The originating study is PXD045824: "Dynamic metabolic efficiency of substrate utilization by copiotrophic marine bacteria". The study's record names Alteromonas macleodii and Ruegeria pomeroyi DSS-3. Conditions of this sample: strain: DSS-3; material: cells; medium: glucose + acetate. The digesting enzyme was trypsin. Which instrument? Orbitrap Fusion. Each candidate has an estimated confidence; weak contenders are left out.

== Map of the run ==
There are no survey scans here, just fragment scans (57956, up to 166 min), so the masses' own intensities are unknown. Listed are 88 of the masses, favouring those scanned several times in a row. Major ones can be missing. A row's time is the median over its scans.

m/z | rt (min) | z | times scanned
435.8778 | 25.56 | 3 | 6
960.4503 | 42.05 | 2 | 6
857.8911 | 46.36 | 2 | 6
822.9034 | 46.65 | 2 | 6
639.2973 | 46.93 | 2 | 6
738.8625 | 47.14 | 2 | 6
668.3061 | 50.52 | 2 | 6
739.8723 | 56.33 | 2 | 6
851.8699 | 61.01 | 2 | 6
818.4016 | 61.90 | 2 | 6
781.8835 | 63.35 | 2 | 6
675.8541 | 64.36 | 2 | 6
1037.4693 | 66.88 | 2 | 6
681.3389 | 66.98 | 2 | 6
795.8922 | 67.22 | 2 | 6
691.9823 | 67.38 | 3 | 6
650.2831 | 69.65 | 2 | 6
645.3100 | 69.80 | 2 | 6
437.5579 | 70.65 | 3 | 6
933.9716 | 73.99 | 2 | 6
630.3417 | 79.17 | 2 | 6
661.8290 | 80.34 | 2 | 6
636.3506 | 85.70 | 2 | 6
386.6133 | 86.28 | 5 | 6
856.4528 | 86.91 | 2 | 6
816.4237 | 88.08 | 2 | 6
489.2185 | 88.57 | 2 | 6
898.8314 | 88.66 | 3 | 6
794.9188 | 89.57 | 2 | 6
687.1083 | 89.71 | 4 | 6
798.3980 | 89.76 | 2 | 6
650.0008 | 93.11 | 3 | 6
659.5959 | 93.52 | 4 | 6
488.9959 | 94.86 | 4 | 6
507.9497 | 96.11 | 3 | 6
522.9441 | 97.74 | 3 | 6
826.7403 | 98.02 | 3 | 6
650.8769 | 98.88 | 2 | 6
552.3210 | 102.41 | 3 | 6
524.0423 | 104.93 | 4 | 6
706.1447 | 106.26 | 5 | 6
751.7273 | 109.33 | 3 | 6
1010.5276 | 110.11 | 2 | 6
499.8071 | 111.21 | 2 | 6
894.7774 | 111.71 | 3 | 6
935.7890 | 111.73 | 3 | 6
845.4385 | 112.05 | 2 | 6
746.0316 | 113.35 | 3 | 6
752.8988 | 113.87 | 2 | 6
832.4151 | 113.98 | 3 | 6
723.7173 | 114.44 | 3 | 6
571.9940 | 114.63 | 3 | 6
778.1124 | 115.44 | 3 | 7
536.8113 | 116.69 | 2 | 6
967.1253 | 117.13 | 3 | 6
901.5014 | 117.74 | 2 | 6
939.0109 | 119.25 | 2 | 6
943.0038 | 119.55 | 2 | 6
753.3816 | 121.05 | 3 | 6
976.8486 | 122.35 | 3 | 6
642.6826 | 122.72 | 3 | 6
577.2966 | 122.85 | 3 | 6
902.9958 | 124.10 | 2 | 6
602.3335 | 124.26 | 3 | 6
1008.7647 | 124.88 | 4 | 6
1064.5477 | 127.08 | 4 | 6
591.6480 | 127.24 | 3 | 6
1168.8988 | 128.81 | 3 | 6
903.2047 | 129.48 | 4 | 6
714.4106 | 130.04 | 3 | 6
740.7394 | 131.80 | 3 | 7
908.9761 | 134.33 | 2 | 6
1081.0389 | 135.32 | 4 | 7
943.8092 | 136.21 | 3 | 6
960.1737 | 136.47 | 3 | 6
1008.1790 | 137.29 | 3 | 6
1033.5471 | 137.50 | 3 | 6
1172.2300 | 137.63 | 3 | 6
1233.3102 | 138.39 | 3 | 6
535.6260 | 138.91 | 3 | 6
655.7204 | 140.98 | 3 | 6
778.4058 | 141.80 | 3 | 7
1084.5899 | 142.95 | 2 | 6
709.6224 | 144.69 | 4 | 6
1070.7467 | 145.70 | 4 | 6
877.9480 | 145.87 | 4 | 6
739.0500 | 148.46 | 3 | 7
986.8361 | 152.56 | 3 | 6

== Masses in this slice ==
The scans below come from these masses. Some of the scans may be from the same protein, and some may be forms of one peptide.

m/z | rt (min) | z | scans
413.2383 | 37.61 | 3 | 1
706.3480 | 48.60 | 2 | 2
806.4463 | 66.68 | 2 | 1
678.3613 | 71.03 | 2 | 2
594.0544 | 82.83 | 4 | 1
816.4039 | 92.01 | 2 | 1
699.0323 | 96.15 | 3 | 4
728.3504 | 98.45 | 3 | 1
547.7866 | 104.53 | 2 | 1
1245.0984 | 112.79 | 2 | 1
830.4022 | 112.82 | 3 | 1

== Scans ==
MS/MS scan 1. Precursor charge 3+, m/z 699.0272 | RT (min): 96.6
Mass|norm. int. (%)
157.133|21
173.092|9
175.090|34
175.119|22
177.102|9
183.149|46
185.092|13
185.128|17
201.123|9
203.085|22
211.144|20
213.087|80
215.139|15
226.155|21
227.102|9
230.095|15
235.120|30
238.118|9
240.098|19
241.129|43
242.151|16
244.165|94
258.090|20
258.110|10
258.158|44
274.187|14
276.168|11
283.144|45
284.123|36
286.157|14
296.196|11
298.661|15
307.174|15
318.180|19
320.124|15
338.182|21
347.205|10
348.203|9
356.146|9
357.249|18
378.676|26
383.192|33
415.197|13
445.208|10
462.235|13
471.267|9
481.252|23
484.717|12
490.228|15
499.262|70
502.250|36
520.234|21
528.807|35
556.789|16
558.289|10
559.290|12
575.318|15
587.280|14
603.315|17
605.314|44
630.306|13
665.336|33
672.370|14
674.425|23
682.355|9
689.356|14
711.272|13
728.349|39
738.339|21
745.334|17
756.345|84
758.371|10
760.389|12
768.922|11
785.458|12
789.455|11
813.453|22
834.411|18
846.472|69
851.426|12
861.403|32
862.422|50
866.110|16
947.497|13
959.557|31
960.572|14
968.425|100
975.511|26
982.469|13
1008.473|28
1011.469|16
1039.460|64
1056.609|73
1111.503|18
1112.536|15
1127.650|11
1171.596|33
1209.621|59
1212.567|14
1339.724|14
Labelled peaks: 244.165 (y2), 357.249 (y3), 674.425 (y6), 789.455 (y7), 846.472 (y8), 959.557 (y9), 1056.609 (y10), 528.807 (y10^2+), 1127.650 (y11), 1339.724 (y13), 258.158 (b2), 499.262 (b5), 298.661 (b6^2+), 756.345 (b7), 378.676 (b7^2+), 968.425 (b9), 484.717 (b9^2+), 1039.460 (b10), 520.234 (b10^2+), 226.155 (y2-H2O), 862.422 (y17-NH3^2+), 241.129 (b2-NH3), 338.182 (b3-NH3), 481.252 (b5-H2O), 738.339 (b7-H2O), 861.403 (b17-NH3^2+), 471.267 (a5), 728.349 (a7), 1011.469 (a10), 183.149 (internal-PL-CO), 185.092 (internal-SP), 211.144 (internal-PL), 213.087 (internal-PD), 230.095 (internal-PC[+57.0215]-CO), 258.090 (internal-PC[+57.0215]), 284.123 (internal-PDA), 318.180 (internal-GFL), 320.124 (internal-DGF), 383.192 (internal-PLGD), 587.280 (internal-PLGDGF)
Proposed sequence: TRPGSPC[+57.0215]PDAPLGDGFLLPK, 99%
Protein: Monooxygenase family protein (SPO0682, Q5LVL8)

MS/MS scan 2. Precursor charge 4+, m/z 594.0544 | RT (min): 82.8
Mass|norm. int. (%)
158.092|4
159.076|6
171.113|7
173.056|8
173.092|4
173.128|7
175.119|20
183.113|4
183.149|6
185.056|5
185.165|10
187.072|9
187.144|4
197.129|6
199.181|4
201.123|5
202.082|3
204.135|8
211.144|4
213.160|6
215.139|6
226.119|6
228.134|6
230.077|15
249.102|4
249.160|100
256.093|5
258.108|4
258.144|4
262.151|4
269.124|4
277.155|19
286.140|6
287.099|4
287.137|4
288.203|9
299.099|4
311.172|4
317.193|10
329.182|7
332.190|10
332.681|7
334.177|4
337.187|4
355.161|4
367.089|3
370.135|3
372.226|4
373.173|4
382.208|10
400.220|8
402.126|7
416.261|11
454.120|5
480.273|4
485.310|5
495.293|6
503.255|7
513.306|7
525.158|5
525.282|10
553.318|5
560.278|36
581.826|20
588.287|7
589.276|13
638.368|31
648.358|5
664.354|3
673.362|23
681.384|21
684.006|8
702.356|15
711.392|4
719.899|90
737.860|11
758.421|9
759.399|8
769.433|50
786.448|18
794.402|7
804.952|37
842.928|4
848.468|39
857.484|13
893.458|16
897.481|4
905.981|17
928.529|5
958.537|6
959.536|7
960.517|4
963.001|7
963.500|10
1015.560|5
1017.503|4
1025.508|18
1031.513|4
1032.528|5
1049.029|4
Labelled peaks: 175.119 (y1), 317.193 (y3), 416.261 (y4), 553.318 (y5), 681.384 (y6), 893.458 (y8), 525.282 (y9^2+), 581.826 (y10^2+), 638.368 (y11^2+), 719.899 (y12^2+), 480.273 (y12^3+), 769.433 (y13^2+), 804.952 (y14^2+), 848.468 (y15^2+), 905.981 (y16^2+), 963.001 (y17^2+), 1049.029 (y19^2+), 277.155 (b2), 334.177 (b3), 158.092 (y1-NH3), 664.354 (y6-NH3), 332.681 (y6-NH3^2+), 1032.528 (y9-NH3), 711.392 (y12-NH3^2+), 249.160 (a2), 159.076 (internal-SA), 171.113 (internal-LG), 173.056 (internal-GD), 202.082 (internal-DN-CO), 230.077 (internal-DN), 258.144 (internal-SAV), 286.140 (internal-LGD), 287.099 (internal-GDN), 373.173 (internal-DSAV), 402.126 (internal-GDND), 963.500 (y17^2+ M+1)
Proposed sequence: YLGDNDSAVYLIRPDQHVAAR, 99%
Protein: Monooxygenase family protein (SPO0682, Q5LVL8)

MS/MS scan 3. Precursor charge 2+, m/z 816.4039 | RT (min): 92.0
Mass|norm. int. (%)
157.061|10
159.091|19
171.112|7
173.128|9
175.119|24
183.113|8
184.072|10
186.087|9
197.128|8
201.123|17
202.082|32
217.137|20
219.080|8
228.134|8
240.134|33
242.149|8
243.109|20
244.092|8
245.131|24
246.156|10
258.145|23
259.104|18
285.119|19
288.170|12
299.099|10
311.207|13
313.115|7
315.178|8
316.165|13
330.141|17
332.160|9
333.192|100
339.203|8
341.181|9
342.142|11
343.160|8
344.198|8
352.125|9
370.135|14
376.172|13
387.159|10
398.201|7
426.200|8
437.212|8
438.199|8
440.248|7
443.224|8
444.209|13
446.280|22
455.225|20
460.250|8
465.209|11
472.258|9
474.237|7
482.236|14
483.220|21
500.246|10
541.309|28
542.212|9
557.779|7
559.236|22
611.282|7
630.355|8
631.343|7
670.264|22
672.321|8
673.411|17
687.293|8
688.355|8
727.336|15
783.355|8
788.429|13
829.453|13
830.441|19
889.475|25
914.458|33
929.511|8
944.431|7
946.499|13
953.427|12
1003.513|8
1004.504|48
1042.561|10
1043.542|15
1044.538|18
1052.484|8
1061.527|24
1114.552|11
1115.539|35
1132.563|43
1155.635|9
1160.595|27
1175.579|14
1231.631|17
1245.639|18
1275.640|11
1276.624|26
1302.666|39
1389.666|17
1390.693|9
Labelled peaks: 333.192 (y2), 446.280 (y3), 788.429 (y6), 889.475 (y7), 1004.504 (y8), 1132.563 (y9), 1245.639 (y10), 1302.666 (y11), 243.109 (b3), 330.141 (b4), 387.159 (b5), 500.246 (b6), 316.165 (y2-NH3), 1114.552 (y9-H2O), 1115.539 (y9-NH3), 557.779 (y9-H2O^2+), 313.115 (b4-NH3), 370.135 (b5-NH3), 482.236 (b6-H2O), 483.220 (b6-NH3), 611.282 (b7-NH3), 259.104 (internal-NSG), 343.160 (internal-DNL), 444.209 (internal-TDNL), 159.091 (immonium W)
Proposed sequence: GANSGLQDTDNLIWK, 99%
Protein: Monooxygenase family protein (SPO0682, Q5LVL8)
Another precursor seems to contribute: VGTVTMDVAQAVQNAK (2+), giving 258.145 (b3), 460.250 (y4), 630.355 (y6), 829.453 (y8), 1043.542 (y10), 1275.640 (y12)

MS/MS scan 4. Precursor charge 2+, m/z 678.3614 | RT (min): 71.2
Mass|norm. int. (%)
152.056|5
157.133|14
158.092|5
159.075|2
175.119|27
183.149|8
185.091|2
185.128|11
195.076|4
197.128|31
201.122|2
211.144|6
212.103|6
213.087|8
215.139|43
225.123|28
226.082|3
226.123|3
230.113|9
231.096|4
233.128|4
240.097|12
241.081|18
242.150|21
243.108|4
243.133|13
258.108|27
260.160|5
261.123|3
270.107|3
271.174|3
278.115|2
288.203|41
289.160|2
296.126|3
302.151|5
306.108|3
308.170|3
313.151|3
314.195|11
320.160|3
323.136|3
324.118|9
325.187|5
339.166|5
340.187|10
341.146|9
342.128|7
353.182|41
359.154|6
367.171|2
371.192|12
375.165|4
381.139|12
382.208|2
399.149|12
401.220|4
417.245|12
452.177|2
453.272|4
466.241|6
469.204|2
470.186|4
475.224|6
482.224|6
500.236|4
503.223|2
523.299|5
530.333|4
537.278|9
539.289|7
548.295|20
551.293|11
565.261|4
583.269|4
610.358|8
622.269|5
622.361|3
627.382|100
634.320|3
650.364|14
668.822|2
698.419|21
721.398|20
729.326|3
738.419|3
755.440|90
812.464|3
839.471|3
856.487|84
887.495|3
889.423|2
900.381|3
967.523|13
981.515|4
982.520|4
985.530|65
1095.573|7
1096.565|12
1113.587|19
Labelled peaks: 175.119 (y1), 288.203 (y2), 417.245 (y3), 530.333 (y4), 627.382 (y5), 698.419 (y6), 755.440 (y7), 856.487 (y8), 985.530 (y9), 1113.587 (y10), 243.133 (b2), 371.192 (b3), 500.236 (b4), 158.092 (y1-NH3), 271.174 (y2-NH3), 610.358 (y5-NH3), 738.419 (y7-NH3), 967.523 (y9-H2O), 1095.573 (y10-H2O), 1096.565 (y10-NH3), 548.295 (y10-H2O^2+), 225.123 (b2-H2O), 353.182 (b3-H2O), 482.224 (b4-H2O), 583.269 (b5-H2O), 215.139 (a2), 159.075 (internal-TG), 183.149 (internal-PI-CO), 211.144 (internal-PI), 212.103 (internal-TGA-H2O), 213.087 (internal-ET-H2O), 230.113 (internal-TGA), 231.096 (internal-ET), 240.097 (internal-QE-H2O), 242.150 (internal-LQ), 258.108 (internal-QE), 340.187 (internal-PIE), 341.146 (internal-QET-H2O), 359.154 (internal-QET), 453.272 (internal-PIEI)
Proposed sequence: ELQETGAPIEIR, 99%
Protein: Monooxygenase family protein (SPO0682, Q5LVL8)

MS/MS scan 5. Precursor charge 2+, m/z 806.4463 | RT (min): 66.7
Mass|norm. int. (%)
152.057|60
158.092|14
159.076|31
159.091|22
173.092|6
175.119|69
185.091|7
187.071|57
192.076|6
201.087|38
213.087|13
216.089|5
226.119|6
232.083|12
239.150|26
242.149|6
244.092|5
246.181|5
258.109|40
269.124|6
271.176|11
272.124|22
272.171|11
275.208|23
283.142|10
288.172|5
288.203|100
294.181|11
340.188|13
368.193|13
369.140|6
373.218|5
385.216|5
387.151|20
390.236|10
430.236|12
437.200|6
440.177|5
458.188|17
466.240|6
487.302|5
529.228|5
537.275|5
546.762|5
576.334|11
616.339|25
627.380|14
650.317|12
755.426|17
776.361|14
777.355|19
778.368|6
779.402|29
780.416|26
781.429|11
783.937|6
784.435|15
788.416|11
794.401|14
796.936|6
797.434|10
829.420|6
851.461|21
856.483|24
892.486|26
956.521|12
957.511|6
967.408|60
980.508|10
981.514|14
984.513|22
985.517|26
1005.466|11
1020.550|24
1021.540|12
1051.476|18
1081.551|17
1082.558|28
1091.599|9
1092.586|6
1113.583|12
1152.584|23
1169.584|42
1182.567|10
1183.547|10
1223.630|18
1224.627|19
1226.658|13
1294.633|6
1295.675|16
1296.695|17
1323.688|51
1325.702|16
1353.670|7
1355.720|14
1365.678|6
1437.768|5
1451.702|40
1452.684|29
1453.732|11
Labelled peaks: 175.119 (y1), 288.203 (y2), 627.380 (y5), 755.426 (y7), 856.483 (y8), 985.517 (y9), 1113.583 (y10), 1226.658 (y11), 1355.720 (y12), 385.216 (b3), 984.513 (b9), 1081.551 (b10), 1323.688 (b12), 158.092 (y1-NH3), 271.176 (y2-NH3), 239.150 (b2-NH3), 368.193 (b3-NH3), 796.936 (prec-H2O^2+), 797.434 (prec-NH3^2+), 226.119 (internal-GAP), 1082.558 (b10 M+1)
Proposed sequence: VRELQETGAPIEIR at M+1, 99%
Protein: Monooxygenase family protein (SPO0682, Q5LVL8)

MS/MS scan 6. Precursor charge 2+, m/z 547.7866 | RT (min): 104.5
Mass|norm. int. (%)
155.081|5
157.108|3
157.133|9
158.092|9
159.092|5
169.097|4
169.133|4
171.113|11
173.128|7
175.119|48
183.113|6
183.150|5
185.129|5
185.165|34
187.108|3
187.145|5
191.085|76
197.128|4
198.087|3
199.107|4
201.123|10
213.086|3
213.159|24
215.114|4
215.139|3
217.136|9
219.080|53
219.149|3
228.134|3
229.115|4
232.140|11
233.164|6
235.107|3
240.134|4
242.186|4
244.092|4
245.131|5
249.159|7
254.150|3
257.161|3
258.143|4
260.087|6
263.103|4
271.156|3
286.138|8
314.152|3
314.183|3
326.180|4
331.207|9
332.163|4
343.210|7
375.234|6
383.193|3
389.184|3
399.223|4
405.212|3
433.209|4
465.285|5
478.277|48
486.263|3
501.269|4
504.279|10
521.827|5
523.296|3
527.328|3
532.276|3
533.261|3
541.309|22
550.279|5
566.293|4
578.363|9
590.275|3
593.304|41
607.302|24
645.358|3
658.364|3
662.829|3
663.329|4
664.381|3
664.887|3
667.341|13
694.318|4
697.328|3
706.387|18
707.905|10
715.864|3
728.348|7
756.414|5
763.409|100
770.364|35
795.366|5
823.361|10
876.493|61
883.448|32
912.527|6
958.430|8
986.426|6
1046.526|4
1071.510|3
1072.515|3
Labelled peaks: 175.119 (y1), 232.140 (y2), 331.207 (y3), 478.277 (y4), 593.304 (y5), 706.387 (y6), 763.409 (y7), 876.493 (y8), 219.080 (b2), 332.163 (b3), 389.184 (b4), 157.108 (y1-H2O), 158.092 (y1-NH3), 215.114 (y2-NH3), 314.183 (y3-NH3), 314.152 (b3-H2O), 191.085 (a2), 171.113 (internal-LG), 217.136 (internal-ML-CO), 235.107 (internal-DF-CO), 245.131 (internal-ML), 263.103 (internal-DF), 286.138 (internal-GLD), 399.223 (internal-LGLD), 433.209 (internal-GLDF)
Proposed sequence: SMLGLDFVGR, 99%
Protein: Monooxygenase family protein (SPO0682, Q5LVL8)
Another precursor seems to contribute: LVIYGPFMR (2+), giving 213.159 (b2), 550.279 (y4), 607.302 (y5), 770.364 (y6), 883.448 (y7)

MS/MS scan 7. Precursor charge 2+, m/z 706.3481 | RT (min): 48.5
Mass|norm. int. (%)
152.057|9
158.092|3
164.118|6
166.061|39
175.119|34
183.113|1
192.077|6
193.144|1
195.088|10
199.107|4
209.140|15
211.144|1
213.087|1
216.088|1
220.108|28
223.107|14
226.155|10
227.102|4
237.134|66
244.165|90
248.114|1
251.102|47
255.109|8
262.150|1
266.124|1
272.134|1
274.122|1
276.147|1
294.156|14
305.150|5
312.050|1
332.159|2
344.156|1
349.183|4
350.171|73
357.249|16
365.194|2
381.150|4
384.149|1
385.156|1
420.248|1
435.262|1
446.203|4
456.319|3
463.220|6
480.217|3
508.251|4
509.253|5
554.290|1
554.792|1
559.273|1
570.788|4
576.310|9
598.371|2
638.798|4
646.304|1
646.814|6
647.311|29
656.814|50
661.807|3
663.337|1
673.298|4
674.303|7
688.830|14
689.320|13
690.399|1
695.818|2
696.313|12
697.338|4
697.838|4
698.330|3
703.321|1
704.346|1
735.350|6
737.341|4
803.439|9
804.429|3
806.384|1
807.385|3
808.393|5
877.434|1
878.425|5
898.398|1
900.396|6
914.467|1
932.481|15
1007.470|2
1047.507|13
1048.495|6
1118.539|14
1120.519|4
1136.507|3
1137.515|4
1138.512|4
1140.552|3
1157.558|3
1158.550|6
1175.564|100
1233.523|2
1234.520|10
Labelled peaks: 175.119 (y1), 262.150 (y2), 349.183 (y3), 576.310 (y5), 803.439 (y7), 932.481 (y8), 1047.507 (y9), 1118.539 (y10), 1175.564 (y11), 656.814 (y12^2+), 237.134 (b2), 294.156 (b3), 365.194 (b4), 480.217 (b5), 158.092 (y1-NH3), 332.159 (y3-NH3), 446.203 (y4-NH3), 914.467 (y8-H2O), 1157.558 (y11-H2O), 276.147 (b3-H2O), 209.140 (a2), 697.338 (prec-H2O^2+), 697.838 (prec-NH3^2+), 266.124 (internal-HGA), 381.150 (internal-HGAD)
Proposed sequence: VHGADENILNSSR, 99%
Protein: Monooxygenase family protein (SPO0682, Q5LVL8)

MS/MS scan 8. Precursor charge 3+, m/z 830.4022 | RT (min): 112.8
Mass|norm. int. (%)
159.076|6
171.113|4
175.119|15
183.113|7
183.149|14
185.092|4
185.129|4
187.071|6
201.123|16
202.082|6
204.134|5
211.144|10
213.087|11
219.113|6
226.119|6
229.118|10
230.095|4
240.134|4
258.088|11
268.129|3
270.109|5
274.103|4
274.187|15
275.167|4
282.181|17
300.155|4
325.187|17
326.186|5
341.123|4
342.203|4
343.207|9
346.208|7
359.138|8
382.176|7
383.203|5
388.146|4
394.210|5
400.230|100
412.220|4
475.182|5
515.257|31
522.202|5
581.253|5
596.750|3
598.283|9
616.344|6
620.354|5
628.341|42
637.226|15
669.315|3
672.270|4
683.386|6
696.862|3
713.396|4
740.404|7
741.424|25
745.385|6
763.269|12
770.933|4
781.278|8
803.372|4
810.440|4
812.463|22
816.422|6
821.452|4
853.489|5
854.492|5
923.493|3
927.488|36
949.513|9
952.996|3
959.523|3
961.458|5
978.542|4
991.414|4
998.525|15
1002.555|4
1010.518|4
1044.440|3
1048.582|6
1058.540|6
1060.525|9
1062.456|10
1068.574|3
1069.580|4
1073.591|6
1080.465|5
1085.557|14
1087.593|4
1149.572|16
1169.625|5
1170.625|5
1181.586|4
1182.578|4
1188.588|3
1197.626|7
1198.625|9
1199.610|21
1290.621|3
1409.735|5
Labelled peaks: 175.119 (y1), 343.207 (y3), 400.230 (y4), 515.257 (y5), 628.341 (y6), 741.424 (y7), 812.463 (y8), 927.488 (y9), 998.525 (y10), 1085.557 (y11), 1199.610 (y12), 1409.735 (y14), 201.123 (b2), 1080.465 (b10), 326.186 (y3-NH3), 383.203 (y4-NH3), 1181.586 (y12-H2O), 1182.578 (y12-NH3), 696.862 (y14-NH3^2+), 183.113 (b2-H2O), 282.181 (b3-H2O), 803.372 (b7-H2O), 1062.456 (b10-H2O), 159.076 (internal-SA), 183.149 (internal-PL-CO), 185.092 (internal-SP), 185.129 (internal-AL), 187.071 (internal-AD), 202.082 (internal-NS), 211.144 (internal-PL), 226.119 (internal-GPA), 229.118 (internal-LD), 270.109 (internal-DGP), 274.103 (internal-SAD), 300.155 (internal-DAL), 325.187 (internal-PLN), 342.203 (internal-LLD), 359.138 (internal-PC[+57.0215]T), 388.146 (internal-NSAD), 412.220 (internal-SPLN), 522.202 (internal-PC[+57.0215]TY), 598.283 (internal-PLNSAD), 637.226 (internal-PC[+57.0215]TYD)
Proposed sequence: LSVPC[+57.0215]TYDGSPLNSADALLDGPAR, 99%
Protein: Monooxygenase family protein (SPO0682, Q5LVL8)

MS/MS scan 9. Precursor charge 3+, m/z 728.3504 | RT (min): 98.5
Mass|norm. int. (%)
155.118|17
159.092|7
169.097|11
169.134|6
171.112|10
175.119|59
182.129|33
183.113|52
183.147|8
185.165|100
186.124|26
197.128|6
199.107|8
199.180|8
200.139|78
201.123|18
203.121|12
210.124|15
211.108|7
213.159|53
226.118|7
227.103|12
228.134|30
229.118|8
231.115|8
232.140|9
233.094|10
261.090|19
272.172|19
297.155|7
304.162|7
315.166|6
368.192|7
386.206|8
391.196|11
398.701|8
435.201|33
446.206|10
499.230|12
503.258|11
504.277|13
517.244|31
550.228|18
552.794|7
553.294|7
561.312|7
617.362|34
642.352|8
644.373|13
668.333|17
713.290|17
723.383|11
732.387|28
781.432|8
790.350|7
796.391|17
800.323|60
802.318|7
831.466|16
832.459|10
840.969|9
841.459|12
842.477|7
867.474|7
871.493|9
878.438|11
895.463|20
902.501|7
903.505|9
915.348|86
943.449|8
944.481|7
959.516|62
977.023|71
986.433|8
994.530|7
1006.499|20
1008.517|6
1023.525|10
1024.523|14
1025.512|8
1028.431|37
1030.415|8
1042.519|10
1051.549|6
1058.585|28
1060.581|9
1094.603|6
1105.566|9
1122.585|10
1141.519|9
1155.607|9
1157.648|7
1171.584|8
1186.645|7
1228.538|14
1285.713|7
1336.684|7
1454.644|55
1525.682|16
Labelled peaks: 175.119 (y1), 304.162 (y2), 435.201 (y3), 550.228 (y4), 713.290 (y5), 800.323 (y6), 915.348 (y7), 1028.431 (y8), 1141.519 (y9), 1228.538 (y10), 1454.644 (y12), 1525.682 (y13), 213.159 (b2), 1042.519 (b10), 1155.607 (b11), 185.165 (a2), 297.155 (internal-EGK-H2O), 315.166 (internal-EGK), 386.206 (internal-EGKA), 446.206 (internal-MEGK)
Proposed sequence: LVMEGKAPESLLDSYDMER, 99%
Protein: Monooxygenase family protein (SPO0682, Q5LVL8)
Another precursor seems to contribute: QVPIREGDQVVGAVDLISER (3+), giving 228.134 (b2), 391.196 (y3), 504.277 (y4), 617.362 (y5), 732.387 (y6), 895.463 (b8), 959.516 (y9), 1023.525 (b9), 1058.585 (y10), 1122.585 (b10), 1157.648 (y11), 1285.713 (y12)

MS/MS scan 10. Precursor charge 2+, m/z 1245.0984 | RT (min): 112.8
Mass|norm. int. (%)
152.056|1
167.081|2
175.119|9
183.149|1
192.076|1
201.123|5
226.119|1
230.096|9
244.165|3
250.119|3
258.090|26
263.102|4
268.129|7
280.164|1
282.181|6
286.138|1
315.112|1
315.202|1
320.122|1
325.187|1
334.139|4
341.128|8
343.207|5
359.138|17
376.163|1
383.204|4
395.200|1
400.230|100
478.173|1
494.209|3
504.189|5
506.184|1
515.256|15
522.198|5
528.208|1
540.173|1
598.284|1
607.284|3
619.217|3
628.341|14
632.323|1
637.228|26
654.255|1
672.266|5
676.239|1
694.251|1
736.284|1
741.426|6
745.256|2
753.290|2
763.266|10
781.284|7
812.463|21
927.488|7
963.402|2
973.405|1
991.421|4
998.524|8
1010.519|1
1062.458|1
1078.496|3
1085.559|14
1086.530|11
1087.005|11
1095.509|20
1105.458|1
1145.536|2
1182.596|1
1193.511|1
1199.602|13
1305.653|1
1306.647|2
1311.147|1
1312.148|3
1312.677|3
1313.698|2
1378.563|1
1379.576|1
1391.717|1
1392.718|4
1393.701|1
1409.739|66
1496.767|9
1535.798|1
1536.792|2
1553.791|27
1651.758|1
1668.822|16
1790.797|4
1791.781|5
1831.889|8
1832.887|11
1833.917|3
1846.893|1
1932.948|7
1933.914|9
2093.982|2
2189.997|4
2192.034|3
Same neutral mass as scan 8, at another charge and at about the same time. The peaks in common include that scan's y6, y7, y8, y9, y10, y11, y12 and y14.
Labelled peaks: 175.119 (y1), 343.207 (y3), 400.230 (y4), 515.256 (y5), 628.341 (y6), 741.426 (y7), 812.463 (y8), 927.488 (y9), 998.524 (y10), 1085.559 (y11), 1199.602 (y12), 1312.677 (y13), 1409.739 (y14), 1496.767 (y15), 1553.791 (y16), 1668.822 (y17), 1831.889 (y18), 2189.997 (y21), 1095.509 (y21^2+), 201.123 (b2), 383.204 (y4-NH3), 1391.717 (y14-H2O), 1392.718 (y14-NH3), 1087.005 (y21-NH3^2+), 282.181 (b3-H2O), 1062.458 (b10-H2O), 226.119 (internal-GPA), 230.096 (internal-PC[+57.0215]-CO), 258.090 (internal-PC[+57.0215]), 286.138 (internal-LDG), 325.187 (internal-PLN), 341.128 (internal-PC[+57.0215]T-H2O), 359.138 (internal-PC[+57.0215]T), 522.198 (internal-PC[+57.0215]TY), 540.173 (internal-C[+57.0215]TYD), 598.284 (internal-PLNSAD), 637.228 (internal-PC[+57.0215]TYD), 694.251 (internal-PC[+57.0215]TYDG), 1832.887 (y18 M+1)
Proposed sequence: LSVPC[+57.0215]TYDGSPLNSADALLDGPAR, 99%
Protein: Monooxygenase family protein (SPO0682, Q5LVL8)

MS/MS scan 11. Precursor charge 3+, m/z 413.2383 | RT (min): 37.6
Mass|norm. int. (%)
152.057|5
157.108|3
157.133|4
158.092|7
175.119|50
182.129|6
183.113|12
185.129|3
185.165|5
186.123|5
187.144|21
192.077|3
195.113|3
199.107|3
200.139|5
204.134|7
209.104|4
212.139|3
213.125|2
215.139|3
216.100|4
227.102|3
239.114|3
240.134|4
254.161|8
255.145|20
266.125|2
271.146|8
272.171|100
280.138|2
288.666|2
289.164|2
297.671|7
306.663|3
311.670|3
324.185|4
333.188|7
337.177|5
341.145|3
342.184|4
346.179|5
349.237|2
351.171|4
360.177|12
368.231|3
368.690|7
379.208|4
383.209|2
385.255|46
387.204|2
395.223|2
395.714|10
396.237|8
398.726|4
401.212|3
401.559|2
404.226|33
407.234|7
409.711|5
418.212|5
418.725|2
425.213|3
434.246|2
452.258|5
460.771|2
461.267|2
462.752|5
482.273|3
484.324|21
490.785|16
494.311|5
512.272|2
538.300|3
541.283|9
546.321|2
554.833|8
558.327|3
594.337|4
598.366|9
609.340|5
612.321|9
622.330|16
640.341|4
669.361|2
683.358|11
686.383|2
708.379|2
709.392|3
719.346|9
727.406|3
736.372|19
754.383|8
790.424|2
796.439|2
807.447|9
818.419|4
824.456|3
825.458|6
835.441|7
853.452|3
Labelled peaks: 175.119 (y1), 272.171 (y2), 385.255 (y3), 484.324 (y4), 598.366 (y5), 727.406 (y6), 824.456 (y7), 490.785 (y8^2+), 554.833 (y9^2+), 640.341 (b5), 754.383 (b6), 853.452 (b7), 157.108 (y1-H2O), 158.092 (y1-NH3), 254.161 (y2-H2O), 255.145 (y2-NH3), 368.231 (y3-NH3), 709.392 (y6-H2O), 482.273 (y8-NH3^2+), 546.321 (y9-NH3^2+), 240.134 (b2-H2O), 396.237 (b3-H2O), 622.330 (b5-H2O), 311.670 (b5-H2O^2+), 736.372 (b6-H2O), 368.690 (b6-H2O^2+), 835.441 (b7-H2O), 825.458 (a7), 407.234 (prec-H2O^3+), 199.107 (internal-PE-CO), 227.102 (internal-PE), 341.145 (internal-PEN)
Proposed sequence: EKRPENVIPR, 99%
Protein: Monooxygenase family protein (SPO0682, Q5LVL8)
Another precursor seems to contribute: QVSGALAAHAGTR (3+), giving 333.188 (y3), 404.226 (y4), 541.283 (y5), 612.321 (y6), 683.358 (y7), 796.439 (y8)

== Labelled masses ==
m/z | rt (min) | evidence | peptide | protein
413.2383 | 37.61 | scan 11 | EKRPENVIPR | Monooxygenase family protein (Q5LVL8)
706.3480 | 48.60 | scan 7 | VHGADENILNSSR | Monooxygenase family protein (Q5LVL8)
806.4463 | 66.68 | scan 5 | VRELQETGAPIEIR at M+1 | Monooxygenase family protein (Q5LVL8)
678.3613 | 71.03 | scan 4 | ELQETGAPIEIR | Monooxygenase family protein (Q5LVL8)
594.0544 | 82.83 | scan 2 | YLGDNDSAVYLIRPDQHVAAR | Monooxygenase family protein (Q5LVL8)
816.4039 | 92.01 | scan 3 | GANSGLQDTDNLIWK | Monooxygenase family protein (Q5LVL8)
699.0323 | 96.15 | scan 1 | TRPGSPC[+57.0215]PDAPLGDGFLLPK | Monooxygenase family protein (Q5LVL8)
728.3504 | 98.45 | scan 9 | LVMEGKAPESLLDSYDMER | Monooxygenase family protein (Q5LVL8)
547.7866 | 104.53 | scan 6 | SMLGLDFVGR | Monooxygenase family protein (Q5LVL8)
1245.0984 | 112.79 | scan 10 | LSVPC[+57.0215]TYDGSPLNSADALLDGPAR | Monooxygenase family protein (Q5LVL8)
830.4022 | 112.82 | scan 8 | LSVPC[+57.0215]TYDGSPLNSADALLDGPAR | Monooxygenase family protein (Q5LVL8)

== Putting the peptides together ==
- Scans 1, 2, 3, 4, 5, 6, 7, 8, 9, 10 and 11: 10 peptides of Monooxygenase family protein (SPO0682, Q5LVL8). These scans cover residues 137-150, 195-204, 264-273, 324-338, 341-372, 410-453 and 497-517 of its 537 residues.